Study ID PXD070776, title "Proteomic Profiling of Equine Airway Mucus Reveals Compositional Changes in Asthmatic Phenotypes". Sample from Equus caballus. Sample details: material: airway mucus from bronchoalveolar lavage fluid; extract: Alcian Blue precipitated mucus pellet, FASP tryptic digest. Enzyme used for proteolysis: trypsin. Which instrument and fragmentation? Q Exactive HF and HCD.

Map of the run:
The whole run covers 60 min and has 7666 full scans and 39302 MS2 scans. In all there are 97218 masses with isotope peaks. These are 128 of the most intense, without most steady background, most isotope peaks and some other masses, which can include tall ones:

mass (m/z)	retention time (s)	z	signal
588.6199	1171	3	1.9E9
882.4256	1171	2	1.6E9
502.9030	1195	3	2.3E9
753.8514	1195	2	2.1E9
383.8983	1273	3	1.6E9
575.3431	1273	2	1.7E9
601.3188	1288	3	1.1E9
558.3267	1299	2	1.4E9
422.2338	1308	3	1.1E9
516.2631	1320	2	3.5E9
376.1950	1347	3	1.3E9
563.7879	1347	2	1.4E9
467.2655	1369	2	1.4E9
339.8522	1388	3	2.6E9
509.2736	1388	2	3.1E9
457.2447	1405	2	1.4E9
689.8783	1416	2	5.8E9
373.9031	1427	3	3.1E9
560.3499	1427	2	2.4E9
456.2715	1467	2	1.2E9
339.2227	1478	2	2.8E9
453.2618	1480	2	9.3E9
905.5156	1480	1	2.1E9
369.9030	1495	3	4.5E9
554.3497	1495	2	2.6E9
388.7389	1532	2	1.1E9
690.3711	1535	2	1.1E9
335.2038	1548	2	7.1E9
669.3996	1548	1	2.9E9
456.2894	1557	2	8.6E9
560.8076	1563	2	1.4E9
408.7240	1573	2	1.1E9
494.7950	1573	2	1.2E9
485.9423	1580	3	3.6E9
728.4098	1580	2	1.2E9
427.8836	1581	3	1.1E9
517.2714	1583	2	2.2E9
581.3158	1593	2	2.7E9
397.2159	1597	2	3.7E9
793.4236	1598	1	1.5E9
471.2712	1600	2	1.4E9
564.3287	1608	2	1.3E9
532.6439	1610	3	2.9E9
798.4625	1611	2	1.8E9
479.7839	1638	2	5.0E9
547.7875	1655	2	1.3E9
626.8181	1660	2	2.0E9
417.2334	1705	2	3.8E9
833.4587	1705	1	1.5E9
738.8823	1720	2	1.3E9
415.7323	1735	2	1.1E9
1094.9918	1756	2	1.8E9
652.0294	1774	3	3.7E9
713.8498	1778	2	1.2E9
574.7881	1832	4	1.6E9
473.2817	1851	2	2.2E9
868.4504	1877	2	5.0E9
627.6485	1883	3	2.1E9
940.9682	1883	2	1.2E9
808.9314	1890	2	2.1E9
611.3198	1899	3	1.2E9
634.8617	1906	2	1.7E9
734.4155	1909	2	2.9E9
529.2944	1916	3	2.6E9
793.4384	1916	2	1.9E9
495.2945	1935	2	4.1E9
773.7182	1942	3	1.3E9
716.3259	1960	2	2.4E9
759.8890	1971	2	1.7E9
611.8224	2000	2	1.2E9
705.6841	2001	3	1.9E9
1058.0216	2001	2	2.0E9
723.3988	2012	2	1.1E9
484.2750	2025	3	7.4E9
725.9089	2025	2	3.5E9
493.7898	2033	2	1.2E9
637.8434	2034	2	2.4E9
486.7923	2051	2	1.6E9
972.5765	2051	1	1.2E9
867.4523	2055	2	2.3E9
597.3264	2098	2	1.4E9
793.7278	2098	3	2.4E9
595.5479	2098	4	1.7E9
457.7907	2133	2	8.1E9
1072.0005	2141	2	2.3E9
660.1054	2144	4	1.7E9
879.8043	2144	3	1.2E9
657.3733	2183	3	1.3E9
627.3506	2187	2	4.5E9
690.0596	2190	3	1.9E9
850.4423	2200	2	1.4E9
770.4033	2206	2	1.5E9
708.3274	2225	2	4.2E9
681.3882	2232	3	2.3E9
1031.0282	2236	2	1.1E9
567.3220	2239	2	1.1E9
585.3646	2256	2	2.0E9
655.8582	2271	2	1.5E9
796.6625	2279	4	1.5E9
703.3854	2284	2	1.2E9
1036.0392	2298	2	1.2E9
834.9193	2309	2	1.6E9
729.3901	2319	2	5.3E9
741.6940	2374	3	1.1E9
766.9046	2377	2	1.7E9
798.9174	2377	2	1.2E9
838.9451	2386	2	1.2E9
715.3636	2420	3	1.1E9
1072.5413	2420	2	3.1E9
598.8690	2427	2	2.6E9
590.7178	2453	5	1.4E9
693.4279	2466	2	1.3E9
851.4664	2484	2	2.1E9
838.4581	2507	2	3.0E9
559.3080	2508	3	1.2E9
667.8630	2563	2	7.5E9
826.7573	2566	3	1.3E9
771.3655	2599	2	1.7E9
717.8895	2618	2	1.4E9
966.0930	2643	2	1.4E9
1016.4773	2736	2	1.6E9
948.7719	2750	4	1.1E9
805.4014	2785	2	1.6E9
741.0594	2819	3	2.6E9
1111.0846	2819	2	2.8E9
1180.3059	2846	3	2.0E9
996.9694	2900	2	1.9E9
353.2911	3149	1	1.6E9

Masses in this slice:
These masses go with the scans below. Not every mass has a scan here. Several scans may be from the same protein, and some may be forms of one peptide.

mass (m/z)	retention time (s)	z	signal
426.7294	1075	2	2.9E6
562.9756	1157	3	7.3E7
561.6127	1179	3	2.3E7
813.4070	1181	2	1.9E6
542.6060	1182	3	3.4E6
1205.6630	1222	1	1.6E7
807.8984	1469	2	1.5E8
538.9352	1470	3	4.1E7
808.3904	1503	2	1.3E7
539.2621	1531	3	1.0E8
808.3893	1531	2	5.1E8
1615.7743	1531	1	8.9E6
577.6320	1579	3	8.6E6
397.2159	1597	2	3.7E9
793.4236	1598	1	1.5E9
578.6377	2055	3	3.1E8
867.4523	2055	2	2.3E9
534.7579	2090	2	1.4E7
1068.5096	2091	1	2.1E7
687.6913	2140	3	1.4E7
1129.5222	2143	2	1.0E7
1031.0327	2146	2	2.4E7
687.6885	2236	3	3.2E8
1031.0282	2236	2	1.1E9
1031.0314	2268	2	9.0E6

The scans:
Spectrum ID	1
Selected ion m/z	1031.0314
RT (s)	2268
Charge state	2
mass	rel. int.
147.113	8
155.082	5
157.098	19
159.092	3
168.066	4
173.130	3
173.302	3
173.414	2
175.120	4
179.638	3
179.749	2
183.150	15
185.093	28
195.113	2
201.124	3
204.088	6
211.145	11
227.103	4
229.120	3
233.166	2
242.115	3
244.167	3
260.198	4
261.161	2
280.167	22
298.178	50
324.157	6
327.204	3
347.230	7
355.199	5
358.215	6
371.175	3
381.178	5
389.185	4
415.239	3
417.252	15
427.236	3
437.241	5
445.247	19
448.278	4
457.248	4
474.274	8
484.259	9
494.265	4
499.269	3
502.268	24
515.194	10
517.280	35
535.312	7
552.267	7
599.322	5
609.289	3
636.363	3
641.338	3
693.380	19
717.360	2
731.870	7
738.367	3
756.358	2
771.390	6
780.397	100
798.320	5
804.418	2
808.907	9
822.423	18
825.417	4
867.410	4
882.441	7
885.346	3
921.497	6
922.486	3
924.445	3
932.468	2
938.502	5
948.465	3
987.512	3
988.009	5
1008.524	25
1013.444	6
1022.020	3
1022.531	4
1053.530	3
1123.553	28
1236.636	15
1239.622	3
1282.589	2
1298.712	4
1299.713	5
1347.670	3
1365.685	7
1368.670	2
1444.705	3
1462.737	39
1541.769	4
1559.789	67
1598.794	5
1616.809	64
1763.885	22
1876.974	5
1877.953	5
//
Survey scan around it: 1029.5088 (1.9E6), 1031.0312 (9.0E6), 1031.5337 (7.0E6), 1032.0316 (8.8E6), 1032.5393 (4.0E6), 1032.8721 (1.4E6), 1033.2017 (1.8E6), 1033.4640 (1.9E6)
Top hit: SPIFGPPEIDSVEGTSTSIK
Confidence: confident
Protein: Polymeric immunoglobulin receptor (PIGR, A0A9L0T780)
Labelled peaks:
147.113 → y(1)
260.198 → y(2)
347.230 → y(3)
448.278 → y(4)
535.312 → y(5)
636.363 → y(6)
693.380 → y(7)
822.423 → y(8)
921.497 → y(9)
1008.524 → y(10)
1123.553 → y(11)
1236.636 → y(12)
1365.685 → y(13)
1462.737 → y(14)
731.870 → y(14)++
1559.789 → y(15)
780.397 → y(15)++
1616.809 → y(16)
808.907 → y(16)++
1763.885 → y(17)
882.441 → y(17)++
1876.974 → y(18)
987.512 → y(19)++
185.093 → b(2)
298.178 → b(3)
445.247 → b(4)
502.268 → b(5)
599.322 → b(6)
825.417 → b(8)
938.502 → b(9)
1053.530 → b(10)
1239.622 → b(12)
1368.670 → b(13)
804.418 → y(8)-H2O
1347.670 → y(13)-H2O
1541.769 → y(15)-H2O
771.390 → y(15)-H2O++
1598.794 → y(16)-H2O
280.167 → b(3)-H2O
427.236 → b(4)-H2O
484.259 → b(5)-H2O
157.098 → a(2)
417.252 → a(4)
474.274 → a(5)
1022.020 → p-H2O++
155.082 → int(GP)
173.130 → int(SI-CO)
183.150 → int(PI-CO)
195.113 → int(PP)
201.124 → int(SI)
211.145 → int(PI)
227.103 → int(PE)
229.120 → int(ID)
233.166 → int(IF-CO)
261.161 → int(IF)
324.157 → int(PPE)
358.215 → int(PIF)
381.178 → int(GPPE)
415.239 → int(PIFG)
437.241 → int(PPEI)
552.267 → int(PPEID)
988.009 → y(19)++ isotope

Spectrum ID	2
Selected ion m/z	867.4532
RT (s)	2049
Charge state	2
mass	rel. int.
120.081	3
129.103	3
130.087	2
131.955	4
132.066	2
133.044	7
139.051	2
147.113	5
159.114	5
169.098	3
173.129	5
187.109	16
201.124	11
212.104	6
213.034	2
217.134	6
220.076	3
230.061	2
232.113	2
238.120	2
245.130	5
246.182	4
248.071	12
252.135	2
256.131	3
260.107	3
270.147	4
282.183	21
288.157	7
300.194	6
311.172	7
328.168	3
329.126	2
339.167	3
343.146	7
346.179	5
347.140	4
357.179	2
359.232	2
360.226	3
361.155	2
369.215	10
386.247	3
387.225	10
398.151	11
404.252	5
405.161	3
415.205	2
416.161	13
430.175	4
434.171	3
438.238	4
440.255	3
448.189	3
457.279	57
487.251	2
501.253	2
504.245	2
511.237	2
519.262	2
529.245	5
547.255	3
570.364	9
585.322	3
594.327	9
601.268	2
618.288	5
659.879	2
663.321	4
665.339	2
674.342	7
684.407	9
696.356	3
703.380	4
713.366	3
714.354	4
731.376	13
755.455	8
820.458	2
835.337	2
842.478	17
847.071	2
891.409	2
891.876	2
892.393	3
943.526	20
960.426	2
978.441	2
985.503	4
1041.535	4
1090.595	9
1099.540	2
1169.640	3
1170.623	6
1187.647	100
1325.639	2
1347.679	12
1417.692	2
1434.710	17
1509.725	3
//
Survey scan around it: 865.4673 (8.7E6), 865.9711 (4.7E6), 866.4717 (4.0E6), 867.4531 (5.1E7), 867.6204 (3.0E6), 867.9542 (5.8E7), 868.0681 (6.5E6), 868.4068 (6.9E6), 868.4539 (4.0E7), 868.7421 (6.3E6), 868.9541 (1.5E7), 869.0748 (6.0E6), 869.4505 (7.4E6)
Top hit: VSISC(cam)PFTSANLPNVK
Confidence: confident
Protein: Polymeric immunoglobulin receptor (PIGR, A0A9L0T780)
Labelled peaks:
147.113 → y(1)
246.182 → y(2)
360.226 → y(3)
457.279 → y(4)
570.364 → y(5)
684.407 → y(6)
842.478 → y(8)
943.526 → y(9)
1090.595 → y(10)
1187.647 → y(11)
594.327 → y(11)++
1347.679 → y(12)
674.342 → y(12)++
1434.710 → y(13)
187.109 → b(2)
300.194 → b(3)
387.225 → b(4)
547.255 → b(5)
129.103 → y(1)-H2O
130.087 → y(1)-NH3
440.255 → y(4)-NH3
1169.640 → y(11)-H2O
1170.623 → y(11)-NH3
585.322 → y(11)-H2O++
665.339 → y(12)-H2O++
1417.692 → y(13)-NH3
169.098 → b(2)-H2O
282.183 → b(3)-H2O
369.215 → b(4)-H2O
529.245 → b(5)-H2O
159.114 → a(2)
359.232 → a(4)
519.262 → a(5)
173.129 → int(SI-CO)
201.124 → int(SI)
212.104 → int(PN)
217.134 → int(PF-CO)
220.076 → int(SC(cam)-CO)
230.061 → int(SC(cam)-H2O)
245.130 → int(PF)
248.071 → int(SC(cam))
270.147 → int(SIS-H2O)
288.157 → int(SIS)
311.172 → int(PNV)
328.168 → int(PFT-H2O)
343.146 → int(ISC(cam)-H2O)
346.179 → int(PFT)
361.155 → int(ISC(cam))
405.161 → int(C(cam)PF)
448.189 → int(SISC(cam))
504.245 → int(PFTSA)
618.288 → int(PFTSAN)
120.081 → immonium F
133.044 → immonium C(cam)

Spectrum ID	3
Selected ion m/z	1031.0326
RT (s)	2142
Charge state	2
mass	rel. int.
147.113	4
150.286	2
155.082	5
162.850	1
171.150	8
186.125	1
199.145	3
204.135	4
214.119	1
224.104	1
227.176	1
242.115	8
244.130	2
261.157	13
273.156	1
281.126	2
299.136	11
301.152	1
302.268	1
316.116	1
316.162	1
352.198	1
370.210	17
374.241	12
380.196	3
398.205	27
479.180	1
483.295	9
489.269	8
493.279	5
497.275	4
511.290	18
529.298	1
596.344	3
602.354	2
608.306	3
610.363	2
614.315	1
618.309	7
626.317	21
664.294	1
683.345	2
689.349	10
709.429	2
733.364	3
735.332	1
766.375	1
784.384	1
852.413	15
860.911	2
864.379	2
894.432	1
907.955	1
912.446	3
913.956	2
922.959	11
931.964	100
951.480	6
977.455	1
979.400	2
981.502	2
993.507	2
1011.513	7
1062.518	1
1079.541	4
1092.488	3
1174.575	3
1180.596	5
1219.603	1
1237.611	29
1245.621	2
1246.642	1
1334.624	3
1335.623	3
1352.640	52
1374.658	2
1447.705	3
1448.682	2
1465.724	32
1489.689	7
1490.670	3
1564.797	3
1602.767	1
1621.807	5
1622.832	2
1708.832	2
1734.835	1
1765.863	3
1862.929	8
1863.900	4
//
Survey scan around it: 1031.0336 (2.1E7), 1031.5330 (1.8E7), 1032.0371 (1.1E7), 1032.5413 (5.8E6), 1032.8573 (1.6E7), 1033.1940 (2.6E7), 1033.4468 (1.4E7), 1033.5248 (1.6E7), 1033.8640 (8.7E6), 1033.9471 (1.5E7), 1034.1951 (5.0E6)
Top hit: VVPGSGVLN(deam)GTQVYAEDLGGK
Confidence: confident
Protein: Polymeric immunoglobulin receptor (PIGR, A0A9L0T780)
Labelled peaks:
147.113 → y(1)
204.135 → y(2)
261.157 → y(3)
374.241 → y(4)
489.269 → y(5)
618.309 → y(6)
689.349 → y(7)
852.413 → y(8)
951.480 → y(9)
1079.541 → y(10)
1180.596 → y(11)
1237.611 → y(12)
1352.640 → y(13)
1465.724 → y(14)
733.364 → y(14)++
1564.797 → y(15)
1621.807 → y(16)
1708.832 → y(17)
1765.863 → y(18)
1862.929 → y(19)
931.964 → y(19)++
981.502 → y(20)++
199.145 → b(2)
497.275 → b(6)
596.344 → b(7)
709.429 → b(8)
186.125 → y(2)-H2O
244.130 → y(3)-NH3
1062.518 → y(10)-NH3
1219.603 → y(12)-H2O
1334.624 → y(13)-H2O
1335.623 → y(13)-NH3
1447.705 → y(14)-H2O
922.959 → y(19)-H2O++
171.150 → a(2)
155.082 → int(PG)
224.104 → int(PGS-H2O)
242.115 → int(PGS)
299.136 → int(PGSG)
301.152 → int(GSGV)
316.116 → int(AED)
398.205 → int(PGSGV)
479.180 → int(YAED)
511.290 → int(PGSGVL)

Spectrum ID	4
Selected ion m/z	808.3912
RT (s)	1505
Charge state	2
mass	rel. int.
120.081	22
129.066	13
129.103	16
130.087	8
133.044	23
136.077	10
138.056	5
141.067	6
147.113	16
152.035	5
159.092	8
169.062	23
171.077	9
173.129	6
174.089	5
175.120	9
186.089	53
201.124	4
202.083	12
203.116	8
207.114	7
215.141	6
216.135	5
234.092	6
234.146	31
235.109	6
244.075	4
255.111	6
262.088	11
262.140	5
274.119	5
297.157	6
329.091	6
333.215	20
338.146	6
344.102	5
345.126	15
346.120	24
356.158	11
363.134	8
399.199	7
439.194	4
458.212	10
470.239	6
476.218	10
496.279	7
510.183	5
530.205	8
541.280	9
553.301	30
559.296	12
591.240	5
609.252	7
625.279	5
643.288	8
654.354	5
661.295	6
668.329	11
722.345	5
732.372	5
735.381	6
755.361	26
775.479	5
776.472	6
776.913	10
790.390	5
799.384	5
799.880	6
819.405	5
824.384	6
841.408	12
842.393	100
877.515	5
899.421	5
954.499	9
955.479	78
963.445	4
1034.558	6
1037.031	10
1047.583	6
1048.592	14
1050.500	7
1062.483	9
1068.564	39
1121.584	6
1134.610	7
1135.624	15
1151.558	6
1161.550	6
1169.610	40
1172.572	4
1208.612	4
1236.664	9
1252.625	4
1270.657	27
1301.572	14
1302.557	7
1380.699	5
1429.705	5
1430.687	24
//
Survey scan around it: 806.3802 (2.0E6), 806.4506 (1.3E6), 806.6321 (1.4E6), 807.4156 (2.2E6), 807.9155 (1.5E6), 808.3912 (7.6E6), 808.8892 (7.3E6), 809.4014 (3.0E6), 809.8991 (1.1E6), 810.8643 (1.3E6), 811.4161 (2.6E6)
Top hit: GQC(cam)TTLISSN(deam)GYVSK
Confidence: confident
Protein: Polymeric immunoglobulin receptor (PIGR, A0A9L0T780)
Labelled peaks:
147.113 → y(1)
234.146 → y(2)
333.215 → y(3)
496.279 → y(4)
553.301 → y(5)
668.329 → y(6)
755.361 → y(7)
842.393 → y(8)
955.479 → y(9)
1068.564 → y(10)
1169.610 → y(11)
1270.657 → y(12)
1430.687 → y(13)
186.089 → b(2)
346.120 → b(3)
661.295 → b(6)
129.103 → y(1)-H2O
130.087 → y(1)-NH3
216.135 → y(2)-H2O
824.384 → y(8)-H2O
169.062 → b(2)-NH3
329.091 → b(3)-NH3
530.205 → b(5)-H2O
643.288 → b(6)-H2O
799.384 → p-H2O++
799.880 → p-NH3++
173.129 → int(IS-CO)
201.124 → int(IS)
215.141 → int(TL)
234.092 → int(C(cam)T-CO)
244.075 → int(C(cam)T-H2O)
262.088 → int(C(cam)T)
345.126 → int(C(cam)TT-H2O)
363.134 → int(C(cam)TT)
476.218 → int(C(cam)TTL)
133.044 → immonium C(cam)
136.077 → immonium Y

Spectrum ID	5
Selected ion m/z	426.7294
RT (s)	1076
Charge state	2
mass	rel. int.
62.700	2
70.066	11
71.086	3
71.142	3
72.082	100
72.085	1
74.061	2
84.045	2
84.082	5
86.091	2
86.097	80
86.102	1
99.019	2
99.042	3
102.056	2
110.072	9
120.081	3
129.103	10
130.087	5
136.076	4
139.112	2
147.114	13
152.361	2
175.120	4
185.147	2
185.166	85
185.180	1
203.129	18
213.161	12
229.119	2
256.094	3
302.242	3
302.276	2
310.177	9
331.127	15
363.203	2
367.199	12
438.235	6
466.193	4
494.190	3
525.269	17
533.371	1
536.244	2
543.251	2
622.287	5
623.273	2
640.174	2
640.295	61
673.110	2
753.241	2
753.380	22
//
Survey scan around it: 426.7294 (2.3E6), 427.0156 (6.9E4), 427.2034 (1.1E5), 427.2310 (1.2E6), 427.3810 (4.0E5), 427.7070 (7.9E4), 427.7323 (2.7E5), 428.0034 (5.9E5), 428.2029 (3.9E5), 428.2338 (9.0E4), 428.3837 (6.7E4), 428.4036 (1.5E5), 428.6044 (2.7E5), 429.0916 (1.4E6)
Top hit: VIDSAGYK
Confidence: confident
Protein: Polymeric immunoglobulin receptor (PIGR, A0A9L0T780)
Labelled peaks:
147.114 → y(1)
310.177 → y(2)
367.199 → y(3)
438.235 → y(4)
525.269 → y(5)
640.295 → y(6)
753.380 → y(7)
213.161 → b(2)
129.103 → y(1)-H2O
130.087 → y(1)-NH3
622.287 → y(6)-H2O
623.273 → y(6)-NH3
185.166 → a(2)
229.119 → int(ID)
331.127 → int(DSAG)
72.082 → immonium V
84.082 → immonium K-NH3
86.097 → immonium L/I
136.076 → immonium Y

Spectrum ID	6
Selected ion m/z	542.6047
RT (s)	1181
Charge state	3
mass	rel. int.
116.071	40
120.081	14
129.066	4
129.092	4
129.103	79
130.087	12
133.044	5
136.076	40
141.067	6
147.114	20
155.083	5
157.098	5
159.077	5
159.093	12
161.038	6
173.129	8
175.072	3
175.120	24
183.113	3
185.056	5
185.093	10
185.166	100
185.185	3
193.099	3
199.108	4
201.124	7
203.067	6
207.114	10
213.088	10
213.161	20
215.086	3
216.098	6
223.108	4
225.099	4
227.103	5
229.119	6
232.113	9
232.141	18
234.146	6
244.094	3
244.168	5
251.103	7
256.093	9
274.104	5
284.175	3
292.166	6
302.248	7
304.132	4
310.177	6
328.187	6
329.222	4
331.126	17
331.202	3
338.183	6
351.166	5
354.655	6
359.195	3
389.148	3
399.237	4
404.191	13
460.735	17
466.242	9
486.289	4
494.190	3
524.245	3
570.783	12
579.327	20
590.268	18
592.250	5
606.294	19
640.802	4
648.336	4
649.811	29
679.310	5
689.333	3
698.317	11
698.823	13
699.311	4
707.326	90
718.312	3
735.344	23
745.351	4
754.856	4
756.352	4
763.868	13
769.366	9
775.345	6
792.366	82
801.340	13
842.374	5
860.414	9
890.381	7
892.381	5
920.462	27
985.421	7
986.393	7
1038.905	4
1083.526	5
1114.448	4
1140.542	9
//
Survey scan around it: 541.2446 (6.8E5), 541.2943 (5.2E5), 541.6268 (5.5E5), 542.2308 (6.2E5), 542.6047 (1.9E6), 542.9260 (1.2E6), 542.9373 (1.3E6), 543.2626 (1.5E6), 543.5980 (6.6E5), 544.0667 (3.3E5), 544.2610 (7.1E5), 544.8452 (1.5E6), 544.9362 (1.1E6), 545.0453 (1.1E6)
Relative to scan 5, the neutral mass is about 773.35 Da heavier. The peaks in common include scan 5's b(2). Moved by the same mass: scan 5's y(1) to 920.462 (y(8) here), y(2) to 1083.526 (y(9) here), y(3) to 1140.542 (y(10) here).
Top hit: VIDSAGYKGPNYEGR
Confidence: confident
Protein: Polymeric immunoglobulin receptor (PIGR, A0A9L0T780)
Labelled peaks:
175.120 → y(1)
232.141 → y(2)
524.245 → y(4)
735.344 → y(6)
792.366 → y(7)
920.462 → y(8)
460.735 → y(8)++
1083.526 → y(9)
1140.542 → y(10)
570.783 → y(10)++
606.294 → y(11)++
649.811 → y(12)++
707.326 → y(13)++
763.868 → y(14)++
213.161 → b(2)
328.187 → b(3)
718.312 → y(6)-NH3
775.345 → y(7)-NH3
640.802 → y(12)-H2O++
698.317 → y(13)-H2O++
754.856 → y(14)-H2O++
310.177 → b(3)-H2O
185.166 → a(2)
129.066 → int(AG)
141.067 → int(SA-H2O)
155.083 → int(GP)
159.077 → int(SA)
175.072 → int(DS-CO)
185.056 → int(DS-H2O)
201.124 → int(ID-CO)
203.067 → int(DS)
216.098 → int(SAG)
229.119 → int(ID)
256.093 → int(DSA-H2O)
274.104 → int(DSA)
292.166 → int(YK)
331.126 → int(DSAG)
136.076 → immonium Y
698.823 → y(13)-H2O++ isotope

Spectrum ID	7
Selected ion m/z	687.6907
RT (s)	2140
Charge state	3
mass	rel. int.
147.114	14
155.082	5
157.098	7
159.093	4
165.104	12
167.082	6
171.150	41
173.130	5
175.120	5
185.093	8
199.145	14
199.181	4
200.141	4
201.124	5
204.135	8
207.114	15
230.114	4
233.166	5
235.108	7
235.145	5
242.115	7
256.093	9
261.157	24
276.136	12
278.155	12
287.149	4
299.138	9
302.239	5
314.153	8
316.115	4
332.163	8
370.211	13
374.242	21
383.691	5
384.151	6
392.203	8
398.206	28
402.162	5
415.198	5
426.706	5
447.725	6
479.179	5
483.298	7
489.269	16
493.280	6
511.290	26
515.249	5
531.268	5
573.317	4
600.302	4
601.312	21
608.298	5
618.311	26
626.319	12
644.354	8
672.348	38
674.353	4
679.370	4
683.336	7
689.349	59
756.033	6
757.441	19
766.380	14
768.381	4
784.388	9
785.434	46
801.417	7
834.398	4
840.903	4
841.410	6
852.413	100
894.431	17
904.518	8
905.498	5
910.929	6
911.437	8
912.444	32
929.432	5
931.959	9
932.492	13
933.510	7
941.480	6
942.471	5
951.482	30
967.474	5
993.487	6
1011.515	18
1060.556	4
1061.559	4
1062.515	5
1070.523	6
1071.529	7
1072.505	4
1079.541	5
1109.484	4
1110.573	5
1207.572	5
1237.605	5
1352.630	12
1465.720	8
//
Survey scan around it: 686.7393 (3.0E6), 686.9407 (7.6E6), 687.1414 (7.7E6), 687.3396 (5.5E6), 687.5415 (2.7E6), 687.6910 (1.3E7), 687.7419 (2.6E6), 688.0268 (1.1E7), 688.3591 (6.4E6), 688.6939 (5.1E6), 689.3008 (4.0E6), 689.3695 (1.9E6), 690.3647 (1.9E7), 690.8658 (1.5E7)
The same neutral mass as scan 3, at another charge and at about the same time. Shared peaks include scan 3's y(7), y(8), y(9), y(10), y(12), y(13), y(14) and y(19)++.
Top hit: VVPGSGVLN(deam)GTQVYAEDLGGK
Confidence: confident
Protein: Polymeric immunoglobulin receptor (PIGR, A0A9L0T780)
Labelled peaks:
147.114 → y(1)
204.135 → y(2)
261.157 → y(3)
374.242 → y(4)
489.269 → y(5)
618.311 → y(6)
689.349 → y(7)
852.413 → y(8)
426.706 → y(8)++
951.482 → y(9)
1079.541 → y(10)
1237.605 → y(12)
1352.630 → y(13)
1465.720 → y(14)
931.959 → y(19)++
199.145 → b(2)
1110.573 → b(12)
600.302 → y(6)-H2O
834.398 → y(8)-H2O
1062.515 → y(10)-NH3
531.268 → y(10)-H2O++
171.150 → a(2)
242.115 → int(PGS)
299.138 → int(PGSG)
316.115 → int(AED)
398.206 → int(PGSGV)
402.162 → int(N(deam)GTQ)
479.179 → int(YAED)
511.290 → int(PGSGVL)

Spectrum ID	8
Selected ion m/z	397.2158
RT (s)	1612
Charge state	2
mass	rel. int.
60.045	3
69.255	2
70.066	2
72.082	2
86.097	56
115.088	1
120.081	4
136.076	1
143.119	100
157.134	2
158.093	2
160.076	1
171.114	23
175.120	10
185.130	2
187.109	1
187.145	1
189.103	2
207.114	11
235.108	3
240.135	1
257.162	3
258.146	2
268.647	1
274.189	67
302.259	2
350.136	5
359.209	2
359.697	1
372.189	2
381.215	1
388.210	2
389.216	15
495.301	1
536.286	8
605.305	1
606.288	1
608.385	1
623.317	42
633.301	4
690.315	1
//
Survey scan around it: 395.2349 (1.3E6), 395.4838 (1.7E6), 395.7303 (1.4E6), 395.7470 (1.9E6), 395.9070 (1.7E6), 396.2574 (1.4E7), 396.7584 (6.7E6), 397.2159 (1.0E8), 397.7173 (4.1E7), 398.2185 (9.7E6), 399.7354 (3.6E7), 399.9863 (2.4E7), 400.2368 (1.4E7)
Top hit: GLSFDVR
Confidence: fairly confident
Protein: Polymeric immunoglobulin receptor (PIGR, A0A9L0T780)
Labelled peaks:
175.120 → y(1)
274.189 → y(2)
389.216 → y(3)
536.286 → y(4)
268.647 → y(4)++
623.317 → y(5)
171.114 → b(2)
258.146 → b(3)
158.093 → y(1)-NH3
257.162 → y(2)-NH3
372.189 → y(3)-NH3
605.305 → y(5)-H2O
606.288 → y(5)-NH3
359.697 → y(6)-H2O++
240.135 → b(3)-H2O
143.119 → a(2)
388.210 → p-H2O++
207.114 → int(SF-CO)
235.108 → int(SF)
350.136 → int(SFD)
60.045 → immonium S
72.082 → immonium V
86.097 → immonium L/I
120.081 → immonium F

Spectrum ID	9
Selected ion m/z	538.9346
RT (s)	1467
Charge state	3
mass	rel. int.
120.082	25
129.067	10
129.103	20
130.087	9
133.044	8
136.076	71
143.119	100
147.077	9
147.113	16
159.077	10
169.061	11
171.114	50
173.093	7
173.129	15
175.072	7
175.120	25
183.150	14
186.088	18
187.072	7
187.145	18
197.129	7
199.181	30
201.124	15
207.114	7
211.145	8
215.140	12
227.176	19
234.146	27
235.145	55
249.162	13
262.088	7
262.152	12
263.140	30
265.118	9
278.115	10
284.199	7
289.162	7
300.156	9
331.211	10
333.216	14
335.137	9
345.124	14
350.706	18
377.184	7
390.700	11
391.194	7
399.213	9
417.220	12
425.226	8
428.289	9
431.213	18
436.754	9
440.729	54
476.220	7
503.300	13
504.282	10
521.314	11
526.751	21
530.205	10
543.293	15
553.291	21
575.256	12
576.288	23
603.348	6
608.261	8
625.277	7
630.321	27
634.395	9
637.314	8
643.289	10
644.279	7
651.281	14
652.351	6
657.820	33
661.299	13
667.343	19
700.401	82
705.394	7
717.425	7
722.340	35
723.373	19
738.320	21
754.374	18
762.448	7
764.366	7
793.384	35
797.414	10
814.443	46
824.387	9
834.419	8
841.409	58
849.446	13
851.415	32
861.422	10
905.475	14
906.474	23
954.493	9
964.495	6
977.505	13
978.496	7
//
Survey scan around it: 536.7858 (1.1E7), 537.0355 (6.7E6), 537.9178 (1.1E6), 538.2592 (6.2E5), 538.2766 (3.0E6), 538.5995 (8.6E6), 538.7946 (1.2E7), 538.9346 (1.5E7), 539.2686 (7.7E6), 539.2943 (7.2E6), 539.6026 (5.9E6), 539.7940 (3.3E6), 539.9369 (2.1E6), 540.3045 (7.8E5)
Relative to scan 4, the neutral mass is about 0.99 Da lighter. The peaks in common include that scan's b(2), b(6), y(1), y(2) and y(3). Shifted by that mass: that scan's y(6) to 667.343, y(7) to 754.374, y(8) to 841.409, y(9) to 954.493.
Top hit: GQC(cam)TTLISSNGYVSK
Confidence: confident
Protein: Polymeric immunoglobulin receptor (PIGR, A0A9L0T780)
Labelled peaks:
147.113 → y(1)
234.146 → y(2)
333.216 → y(3)
667.343 → y(6)
754.374 → y(7)
841.409 → y(8)
954.493 → y(9)
186.088 → b(2)
661.299 → b(6)
861.422 → b(8)
129.103 → y(1)-H2O
130.087 → y(1)-NH3
824.387 → y(8)-NH3
169.061 → b(2)-NH3
530.205 → b(5)-H2O
643.289 → b(6)-H2O
644.279 → b(6)-NH3
335.137 → int(NGY)
476.220 → int(C(cam)TTL)
133.044 → immonium C(cam)
136.076 → immonium Y

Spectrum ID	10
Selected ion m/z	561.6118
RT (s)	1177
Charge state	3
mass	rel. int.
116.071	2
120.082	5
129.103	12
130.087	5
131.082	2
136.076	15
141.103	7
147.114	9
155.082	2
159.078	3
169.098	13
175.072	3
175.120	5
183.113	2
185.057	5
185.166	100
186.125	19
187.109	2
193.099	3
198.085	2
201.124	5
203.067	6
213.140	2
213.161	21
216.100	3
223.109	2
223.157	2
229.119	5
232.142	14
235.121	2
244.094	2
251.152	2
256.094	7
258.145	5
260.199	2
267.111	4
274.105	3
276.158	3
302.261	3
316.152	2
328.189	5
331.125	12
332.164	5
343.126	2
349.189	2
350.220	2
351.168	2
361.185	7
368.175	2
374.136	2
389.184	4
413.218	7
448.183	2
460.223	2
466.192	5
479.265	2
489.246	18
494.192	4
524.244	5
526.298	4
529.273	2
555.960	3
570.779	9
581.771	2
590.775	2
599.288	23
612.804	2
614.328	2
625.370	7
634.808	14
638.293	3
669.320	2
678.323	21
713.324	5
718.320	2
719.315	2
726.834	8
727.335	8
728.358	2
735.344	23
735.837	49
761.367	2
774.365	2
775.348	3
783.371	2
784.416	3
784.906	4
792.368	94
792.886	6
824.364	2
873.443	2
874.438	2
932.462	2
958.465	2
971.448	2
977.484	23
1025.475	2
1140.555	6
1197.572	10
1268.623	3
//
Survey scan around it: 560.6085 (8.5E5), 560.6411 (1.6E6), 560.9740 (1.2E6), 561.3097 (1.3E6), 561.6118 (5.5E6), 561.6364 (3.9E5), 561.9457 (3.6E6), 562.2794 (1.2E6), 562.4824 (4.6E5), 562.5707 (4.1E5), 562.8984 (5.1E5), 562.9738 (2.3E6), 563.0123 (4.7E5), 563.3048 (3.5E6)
Relative to scan 6, this peptide measures about 57.02 Da heavier. Shared peaks include scan 6's b(2), b(3), y(1), y(2), y(4), y(6) and y(7). Shifted by that mass, divided by the ion's charge: that scan's y(8) to 977.484, y(8)++ to 489.246, y(9) to 1140.555, y(10) to 1197.572, y(10)++ to 599.288.
Top hit: VIDSAGYK(cam)GPNYEGR
Confidence: leaning
Protein: Polymeric immunoglobulin receptor (PIGR, A0A9L0T780), if the peptide is right
Labelled peaks:
175.120 → y(1)
232.142 → y(2)
361.185 → y(3)
524.244 → y(4)
638.293 → y(5)
735.344 → y(6)
368.175 → y(6)++
792.368 → y(7)
977.484 → y(8)
489.246 → y(8)++
1140.555 → y(9)
570.779 → y(9)++
1197.572 → y(10)
599.288 → y(10)++
634.808 → y(11)++
678.323 → y(12)++
735.837 → y(13)++
213.161 → b(2)
328.189 → b(3)
718.320 → y(6)-NH3
775.348 → y(7)-NH3
590.775 → y(10)-NH3++
669.320 → y(12)-H2O++
726.834 → y(13)-H2O++
783.371 → y(14)-H2O++
873.443 → b(8)-H2O
874.438 → b(8)-NH3
185.166 → a(2)
131.082 → int(SA-CO)
155.082 → int(GP)
159.078 → int(SA)
175.072 → int(DS-CO)
185.057 → int(DS-H2O)
201.124 → int(ID-CO)
203.067 → int(DS)
216.100 → int(SAG)
229.119 → int(ID)
256.094 → int(DSA-H2O)
274.105 → int(DSA)
316.152 → int(IDS)
331.125 → int(DSAG)
349.189 → int(YK(cam))
136.076 → immonium Y
727.335 → y(13)-H2O++ isotope

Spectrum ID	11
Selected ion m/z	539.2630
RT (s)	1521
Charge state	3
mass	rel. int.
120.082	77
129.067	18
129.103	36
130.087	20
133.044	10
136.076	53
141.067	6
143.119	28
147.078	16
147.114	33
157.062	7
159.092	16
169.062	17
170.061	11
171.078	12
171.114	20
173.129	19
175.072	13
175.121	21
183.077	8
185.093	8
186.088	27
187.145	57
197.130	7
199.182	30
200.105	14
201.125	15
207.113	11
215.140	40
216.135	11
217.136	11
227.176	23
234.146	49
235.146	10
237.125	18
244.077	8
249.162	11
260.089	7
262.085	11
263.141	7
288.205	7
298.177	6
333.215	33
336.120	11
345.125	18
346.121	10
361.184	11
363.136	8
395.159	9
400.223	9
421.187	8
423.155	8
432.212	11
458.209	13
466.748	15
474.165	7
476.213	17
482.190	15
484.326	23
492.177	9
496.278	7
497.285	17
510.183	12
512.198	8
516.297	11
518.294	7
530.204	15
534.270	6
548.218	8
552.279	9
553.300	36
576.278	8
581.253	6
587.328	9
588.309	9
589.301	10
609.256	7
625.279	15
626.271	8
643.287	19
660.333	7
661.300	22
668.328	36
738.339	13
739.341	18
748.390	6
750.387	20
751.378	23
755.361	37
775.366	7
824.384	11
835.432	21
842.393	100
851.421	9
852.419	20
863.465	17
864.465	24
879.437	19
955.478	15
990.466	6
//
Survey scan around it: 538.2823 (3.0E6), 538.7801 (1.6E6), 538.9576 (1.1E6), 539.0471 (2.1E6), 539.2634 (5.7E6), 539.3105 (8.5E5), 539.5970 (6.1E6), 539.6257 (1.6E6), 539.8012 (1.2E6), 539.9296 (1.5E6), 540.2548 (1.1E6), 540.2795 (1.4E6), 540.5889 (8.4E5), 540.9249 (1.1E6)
Same neutral mass as scan 4, at another charge and at about the same time. Recurring here: that scan's y(2), y(3), y(4), y(5), y(6), y(7), y(8) and y(9).
Top hit: GQC(cam)TTLISSN(deam)GYVSK
Confidence: confident
Protein: Polymeric immunoglobulin receptor (PIGR, A0A9L0T780)
Labelled peaks:
147.114 → y(1)
234.146 → y(2)
333.215 → y(3)
496.278 → y(4)
553.300 → y(5)
668.328 → y(6)
755.361 → y(7)
842.393 → y(8)
955.478 → y(9)
186.088 → b(2)
346.121 → b(3)
548.218 → b(5)
661.300 → b(6)
129.103 → y(1)-H2O
130.087 → y(1)-NH3
216.135 → y(2)-H2O
738.339 → y(7)-NH3
824.384 → y(8)-H2O
169.062 → b(2)-NH3
530.204 → b(5)-H2O
643.287 → b(6)-H2O
260.089 → int(SN(deam)G)
336.120 → int(N(deam)GY)
345.125 → int(C(cam)TT-H2O)
363.136 → int(C(cam)TT)
423.155 → int(SN(deam)GY)
133.044 → immonium C(cam)
136.076 → immonium Y

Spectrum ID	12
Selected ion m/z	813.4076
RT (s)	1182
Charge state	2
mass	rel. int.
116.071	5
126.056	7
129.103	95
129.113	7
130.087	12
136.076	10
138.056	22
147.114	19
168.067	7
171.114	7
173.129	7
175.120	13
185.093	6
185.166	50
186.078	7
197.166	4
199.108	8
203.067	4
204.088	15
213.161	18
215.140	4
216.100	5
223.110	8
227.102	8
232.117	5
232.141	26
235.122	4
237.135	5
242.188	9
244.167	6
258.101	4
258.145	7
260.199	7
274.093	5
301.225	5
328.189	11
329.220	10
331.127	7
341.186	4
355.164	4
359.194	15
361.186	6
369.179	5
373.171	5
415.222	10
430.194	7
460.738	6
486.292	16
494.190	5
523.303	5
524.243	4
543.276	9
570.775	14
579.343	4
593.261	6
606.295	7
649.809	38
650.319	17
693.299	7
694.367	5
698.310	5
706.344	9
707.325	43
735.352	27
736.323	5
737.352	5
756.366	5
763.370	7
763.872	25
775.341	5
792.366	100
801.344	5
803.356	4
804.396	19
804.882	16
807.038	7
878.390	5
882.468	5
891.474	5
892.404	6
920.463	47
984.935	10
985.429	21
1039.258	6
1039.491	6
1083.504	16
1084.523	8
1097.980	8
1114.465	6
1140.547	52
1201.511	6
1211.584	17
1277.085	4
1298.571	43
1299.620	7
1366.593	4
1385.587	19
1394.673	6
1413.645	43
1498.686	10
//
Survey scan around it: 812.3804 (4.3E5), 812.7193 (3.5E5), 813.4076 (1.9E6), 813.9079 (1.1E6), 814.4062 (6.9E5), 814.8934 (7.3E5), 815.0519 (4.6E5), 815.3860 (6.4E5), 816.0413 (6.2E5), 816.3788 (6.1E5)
Same neutral mass as scan 6, in a different charge state and at about the same time. Shared peaks include that scan's y(8)++, y(9), y(10), y(10)++, y(11)++, y(12)++, y(13)++ and y(14)++.
Top hit: VIDSAGYKGPNYEGR
Confidence: confident
Protein: Polymeric immunoglobulin receptor (PIGR, A0A9L0T780)
Labelled peaks:
175.120 → y(1)
232.141 → y(2)
361.186 → y(3)
524.243 → y(4)
735.352 → y(6)
792.366 → y(7)
920.463 → y(8)
460.738 → y(8)++
1083.504 → y(9)
1140.547 → y(10)
570.775 → y(10)++
1211.584 → y(11)
606.295 → y(11)++
649.809 → y(12)++
1413.645 → y(13)
707.325 → y(13)++
763.872 → y(14)++
213.161 → b(2)
328.189 → b(3)
415.222 → b(4)
543.276 → b(6)
706.344 → b(7)
891.474 → b(9)
1394.673 → b(13)
775.341 → y(7)-NH3
698.310 → y(13)-H2O++
1084.523 → b(11)-H2O
185.166 → a(2)
804.396 → p-H2O++
804.882 → p-NH3++
203.067 → int(DS)
216.100 → int(SAG)
331.127 → int(DSAG)
129.113 → immonium R
136.076 → immonium Y

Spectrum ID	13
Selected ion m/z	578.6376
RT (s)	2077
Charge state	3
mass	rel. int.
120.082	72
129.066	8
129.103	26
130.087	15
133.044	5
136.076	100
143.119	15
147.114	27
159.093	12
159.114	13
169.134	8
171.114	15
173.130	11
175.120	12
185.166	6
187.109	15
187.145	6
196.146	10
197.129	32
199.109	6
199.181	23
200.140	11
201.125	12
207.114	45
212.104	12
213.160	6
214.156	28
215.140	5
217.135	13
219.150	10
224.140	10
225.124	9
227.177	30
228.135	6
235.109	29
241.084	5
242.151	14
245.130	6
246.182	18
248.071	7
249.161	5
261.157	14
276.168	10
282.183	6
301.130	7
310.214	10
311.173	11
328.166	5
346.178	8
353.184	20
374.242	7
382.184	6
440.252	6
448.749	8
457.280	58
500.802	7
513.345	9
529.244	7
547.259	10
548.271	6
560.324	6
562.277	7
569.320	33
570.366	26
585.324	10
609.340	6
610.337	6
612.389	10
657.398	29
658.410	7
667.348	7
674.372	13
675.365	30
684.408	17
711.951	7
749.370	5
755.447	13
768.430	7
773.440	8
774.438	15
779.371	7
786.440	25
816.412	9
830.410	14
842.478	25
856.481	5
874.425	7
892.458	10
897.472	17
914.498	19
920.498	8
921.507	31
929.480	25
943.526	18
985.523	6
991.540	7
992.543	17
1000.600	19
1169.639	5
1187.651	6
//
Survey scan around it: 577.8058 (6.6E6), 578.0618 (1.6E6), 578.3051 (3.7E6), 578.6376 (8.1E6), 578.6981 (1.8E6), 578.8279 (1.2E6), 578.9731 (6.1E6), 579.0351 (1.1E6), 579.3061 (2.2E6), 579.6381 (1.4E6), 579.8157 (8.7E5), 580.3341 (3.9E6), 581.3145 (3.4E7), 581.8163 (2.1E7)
The same neutral mass as scan 2, at another charge and at about the same time. Recurring here: that scan's y(1), y(2), y(4), y(5), y(6), y(8), y(9) and y(11).
Top hit: VSISC(cam)PFTSANLPNVK
Confidence: confident
Protein: Polymeric immunoglobulin receptor (PIGR, A0A9L0T780)
Labelled peaks:
147.114 → y(1)
246.182 → y(2)
457.280 → y(4)
570.366 → y(5)
684.408 → y(6)
755.447 → y(7)
842.478 → y(8)
943.526 → y(9)
1187.651 → y(11)
187.109 → b(2)
547.259 → b(5)
129.103 → y(1)-H2O
130.087 → y(1)-NH3
440.252 → y(4)-NH3
1169.639 → y(11)-H2O
585.324 → y(11)-H2O++
282.183 → b(3)-H2O
529.244 → b(5)-H2O
874.425 → b(8)-H2O
159.114 → a(2)
311.173 → int(PNV)
328.166 → int(PFT-H2O)
346.178 → int(PFT)
120.082 → immonium F
133.044 → immonium C(cam)
Likely interfering peptide: YAFVNWINK, 2+, precursor 577.81. Ions: b(2) 235.109, y(2) 261.157, y(3) 374.242, y(4) 560.324, y(6) 773.440, y(7) 920.498, y(8) 991.540

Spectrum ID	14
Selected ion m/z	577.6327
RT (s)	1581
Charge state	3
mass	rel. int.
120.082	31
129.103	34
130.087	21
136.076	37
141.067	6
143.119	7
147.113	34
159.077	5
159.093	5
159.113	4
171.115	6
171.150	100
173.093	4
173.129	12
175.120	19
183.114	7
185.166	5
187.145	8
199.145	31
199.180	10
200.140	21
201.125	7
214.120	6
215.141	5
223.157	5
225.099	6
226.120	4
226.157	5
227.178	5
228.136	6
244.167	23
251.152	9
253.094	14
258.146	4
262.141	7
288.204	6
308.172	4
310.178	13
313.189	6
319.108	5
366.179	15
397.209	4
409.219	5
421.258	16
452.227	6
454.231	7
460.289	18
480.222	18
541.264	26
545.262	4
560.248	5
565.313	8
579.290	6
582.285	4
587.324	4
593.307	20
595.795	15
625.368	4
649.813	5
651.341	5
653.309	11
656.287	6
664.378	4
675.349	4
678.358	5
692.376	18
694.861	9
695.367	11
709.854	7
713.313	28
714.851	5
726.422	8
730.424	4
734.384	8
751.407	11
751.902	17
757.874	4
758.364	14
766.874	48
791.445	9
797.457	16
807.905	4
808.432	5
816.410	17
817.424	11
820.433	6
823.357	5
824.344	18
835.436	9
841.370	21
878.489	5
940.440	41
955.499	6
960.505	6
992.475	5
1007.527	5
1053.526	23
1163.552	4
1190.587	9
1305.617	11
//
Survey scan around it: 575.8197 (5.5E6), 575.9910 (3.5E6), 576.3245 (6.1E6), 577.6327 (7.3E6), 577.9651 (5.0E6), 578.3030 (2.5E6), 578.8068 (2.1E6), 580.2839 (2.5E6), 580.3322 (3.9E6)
Top hit: VVNIDHLVQGDSGSYK
Confidence: confident
Protein: Polymeric immunoglobulin receptor (PIGR, A0A9L0T780)
Labelled peaks:
147.113 → y(1)
310.178 → y(2)
397.209 → y(3)
454.231 → y(4)
541.264 → y(5)
656.287 → y(6)
713.313 → y(7)
841.370 → y(8)
940.440 → y(9)
1053.526 → y(10)
1190.587 → y(11)
595.795 → y(11)++
1305.617 → y(12)
653.309 → y(12)++
709.854 → y(13)++
766.874 → y(14)++
816.410 → y(15)++
199.145 → b(2)
313.189 → b(3)
678.358 → b(6)
791.445 → b(7)
129.103 → y(1)-H2O
130.087 → y(1)-NH3
823.357 → y(8)-H2O
824.344 → y(8)-NH3
757.874 → y(14)-H2O++
758.364 → y(14)-NH3++
171.150 → a(2)
200.140 → int(NI-CO)
214.120 → int(VN)
223.157 → int(HL-CO)
225.099 → int(DH-CO)
228.136 → int(NI)
251.152 → int(HL)
253.094 → int(DH)
366.179 → int(IDH)
480.222 → int(NIDH)
136.076 → immonium Y

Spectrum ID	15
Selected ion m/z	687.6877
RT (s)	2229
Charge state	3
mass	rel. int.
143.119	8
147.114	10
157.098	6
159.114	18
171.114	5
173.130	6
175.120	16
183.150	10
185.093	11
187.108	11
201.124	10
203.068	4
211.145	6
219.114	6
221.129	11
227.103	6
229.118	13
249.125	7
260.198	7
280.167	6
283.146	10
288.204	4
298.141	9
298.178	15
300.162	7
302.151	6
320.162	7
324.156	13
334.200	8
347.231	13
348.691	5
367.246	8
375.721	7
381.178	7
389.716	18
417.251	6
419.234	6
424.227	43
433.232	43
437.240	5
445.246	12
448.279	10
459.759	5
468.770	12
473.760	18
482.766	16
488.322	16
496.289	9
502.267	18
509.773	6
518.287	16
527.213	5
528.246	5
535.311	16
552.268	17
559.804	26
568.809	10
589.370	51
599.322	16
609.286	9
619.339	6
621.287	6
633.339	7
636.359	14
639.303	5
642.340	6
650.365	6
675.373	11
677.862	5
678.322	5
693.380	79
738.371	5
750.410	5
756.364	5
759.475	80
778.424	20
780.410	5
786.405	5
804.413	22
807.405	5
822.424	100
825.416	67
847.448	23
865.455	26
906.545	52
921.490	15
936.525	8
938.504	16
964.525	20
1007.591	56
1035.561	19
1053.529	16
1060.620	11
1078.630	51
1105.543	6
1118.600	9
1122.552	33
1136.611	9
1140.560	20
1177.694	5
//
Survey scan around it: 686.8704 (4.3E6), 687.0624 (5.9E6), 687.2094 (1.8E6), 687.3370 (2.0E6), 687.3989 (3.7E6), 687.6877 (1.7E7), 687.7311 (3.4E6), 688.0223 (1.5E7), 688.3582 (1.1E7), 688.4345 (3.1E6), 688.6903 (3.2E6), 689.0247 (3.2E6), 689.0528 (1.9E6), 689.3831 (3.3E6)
The same neutral mass as scan 1, at another charge. Shared peaks include that scan's y(2), y(3), y(4), y(5), y(6), y(7), y(8) and y(9).
Top hit: SPIFGPPEIDSVEGTSTSIK
Confidence: confident
Protein: Polymeric immunoglobulin receptor (PIGR, A0A9L0T780)
Labelled peaks:
147.114 → y(1)
260.198 → y(2)
347.231 → y(3)
448.279 → y(4)
535.311 → y(5)
636.359 → y(6)
693.380 → y(7)
822.424 → y(8)
921.490 → y(9)
185.093 → b(2)
298.178 → b(3)
445.246 → b(4)
502.267 → b(5)
599.322 → b(6)
825.416 → b(8)
938.504 → b(9)
1053.529 → b(10)
1140.560 → b(11)
518.287 → y(5)-NH3
619.339 → y(6)-NH3
675.373 → y(7)-H2O
804.413 → y(8)-H2O
1105.543 → y(11)-H2O
280.167 → b(3)-H2O
807.405 → b(8)-H2O
1122.552 → b(11)-H2O
157.098 → a(2)
417.251 → a(4)
302.151 → int(FGP)
324.156 → int(PPE)
381.178 → int(GPPE)
437.240 → int(PPEI)
552.268 → int(PPEID)
639.303 → int(PPEIDS)

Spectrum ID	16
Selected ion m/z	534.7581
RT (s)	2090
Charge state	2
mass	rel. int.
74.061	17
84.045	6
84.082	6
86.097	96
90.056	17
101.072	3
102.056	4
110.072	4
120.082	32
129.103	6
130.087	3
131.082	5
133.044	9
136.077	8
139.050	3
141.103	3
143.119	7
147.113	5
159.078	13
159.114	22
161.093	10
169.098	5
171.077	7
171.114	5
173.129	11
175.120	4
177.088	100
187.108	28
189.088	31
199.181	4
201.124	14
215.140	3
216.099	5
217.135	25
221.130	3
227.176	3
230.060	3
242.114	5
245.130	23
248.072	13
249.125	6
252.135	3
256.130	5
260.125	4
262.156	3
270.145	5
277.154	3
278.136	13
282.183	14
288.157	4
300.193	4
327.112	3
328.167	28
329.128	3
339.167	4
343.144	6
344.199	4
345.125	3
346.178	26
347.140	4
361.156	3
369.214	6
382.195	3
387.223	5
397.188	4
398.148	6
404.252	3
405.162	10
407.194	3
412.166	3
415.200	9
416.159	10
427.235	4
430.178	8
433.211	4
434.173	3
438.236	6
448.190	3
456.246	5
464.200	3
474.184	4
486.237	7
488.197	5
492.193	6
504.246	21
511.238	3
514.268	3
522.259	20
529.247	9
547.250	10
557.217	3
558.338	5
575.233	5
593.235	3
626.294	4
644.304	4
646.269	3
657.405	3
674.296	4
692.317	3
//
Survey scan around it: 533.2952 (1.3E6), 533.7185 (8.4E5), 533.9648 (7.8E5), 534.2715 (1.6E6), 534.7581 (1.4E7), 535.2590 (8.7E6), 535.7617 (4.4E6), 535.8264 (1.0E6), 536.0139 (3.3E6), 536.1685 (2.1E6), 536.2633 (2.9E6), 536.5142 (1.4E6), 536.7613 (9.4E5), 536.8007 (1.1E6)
Against scan 13, the neutral mass is about 665.39 Da lighter. The peaks in common include scan 13's b(2). Shifted by that mass: that scan's y(7) to 90.056 (y(1) here), y(8) to 177.088 (y(2) here), y(9) to 278.136 (y(3) here), y(11) to 522.259 (y(5) here).
Top hit: VSISC(cam)PFTSA
Confidence: confident
Protein: Polymeric immunoglobulin receptor (PIGR, A0A9L0T780)
Labelled peaks:
90.056 → y(1)
177.088 → y(2)
278.136 → y(3)
522.259 → y(5)
187.108 → b(2)
300.193 → b(3)
387.223 → b(4)
644.304 → b(6)
159.078 → y(2)-H2O
260.125 → y(3)-H2O
407.194 → y(4)-H2O
504.246 → y(5)-H2O
169.098 → b(2)-H2O
282.183 → b(3)-H2O
369.214 → b(4)-H2O
529.247 → b(5)-H2O
626.294 → b(6)-H2O
159.114 → a(2)
161.093 → int(TS-CO)
171.077 → int(TS-H2O)
173.129 → int(SI-CO)
189.088 → int(TS)
201.124 → int(SI)
217.135 → int(PF-CO)
221.130 → int(FT-CO)
230.060 → int(SC(cam)-H2O)
245.130 → int(PF)
248.072 → int(SC(cam))
249.125 → int(FT)
270.145 → int(SIS-H2O)
288.157 → int(SIS)
327.112 → int(SC(cam)P-H2O)
328.167 → int(PFT-H2O)
343.144 → int(ISC(cam)-H2O)
345.125 → int(SC(cam)P)
346.178 → int(PFT)
361.156 → int(ISC(cam))
405.162 → int(C(cam)PF)
433.211 → int(PFTS)
448.190 → int(SISC(cam))
492.193 → int(SC(cam)PF)
74.061 → immonium T
86.097 → immonium L/I
120.082 → immonium F
133.044 → immonium C(cam)

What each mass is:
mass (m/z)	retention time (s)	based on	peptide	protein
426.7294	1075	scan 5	VIDSAGYK	PIGR
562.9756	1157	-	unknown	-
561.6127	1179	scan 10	VIDSAGYK(cam)GPNYEGR (uncertain)	PIGR, if the peptide is right
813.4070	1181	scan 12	VIDSAGYKGPNYEGR	PIGR
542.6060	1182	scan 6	VIDSAGYKGPNYEGR	PIGR
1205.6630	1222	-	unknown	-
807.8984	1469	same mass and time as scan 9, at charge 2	GQC(cam)TTLISSNGYVSK	PIGR
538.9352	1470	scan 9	GQC(cam)TTLISSNGYVSK	PIGR
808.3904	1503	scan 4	GQC(cam)TTLISSN(deam)GYVSK	PIGR
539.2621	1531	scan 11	GQC(cam)TTLISSN(deam)GYVSK	PIGR
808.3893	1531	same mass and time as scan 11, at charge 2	GQC(cam)TTLISSN(deam)GYVSK	PIGR
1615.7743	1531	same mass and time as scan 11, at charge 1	GQC(cam)TTLISSN(deam)GYVSK	PIGR
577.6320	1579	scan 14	VVNIDHLVQGDSGSYK	PIGR
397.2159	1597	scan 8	GLSFDVR	PIGR
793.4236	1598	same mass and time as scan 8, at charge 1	GLSFDVR	PIGR
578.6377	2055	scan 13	VSISC(cam)PFTSANLPNVK	PIGR
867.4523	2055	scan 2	VSISC(cam)PFTSANLPNVK	PIGR
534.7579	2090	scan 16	VSISC(cam)PFTSA	PIGR
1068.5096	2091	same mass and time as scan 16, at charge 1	VSISC(cam)PFTSA	PIGR
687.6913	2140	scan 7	VVPGSGVLN(deam)GTQVYAEDLGGK	PIGR
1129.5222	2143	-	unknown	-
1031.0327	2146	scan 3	VVPGSGVLN(deam)GTQVYAEDLGGK	PIGR
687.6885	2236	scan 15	SPIFGPPEIDSVEGTSTSIK	PIGR
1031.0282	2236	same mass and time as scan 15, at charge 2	SPIFGPPEIDSVEGTSTSIK	PIGR
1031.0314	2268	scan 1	SPIFGPPEIDSVEGTSTSIK	PIGR

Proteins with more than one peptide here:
- Scans 1, 2, 3, 4, 5, 6, 7, 8, 9, 11, 12, 13, 14, 15 and 16: 9 peptides of Polymeric immunoglobulin receptor (PIGR, A0A9L0T780). These scans cover residues 120-139, 162-176, 194-209, 218-224, 227-263 and 277-291 of its 862 residues. Scan 10 may belong here too.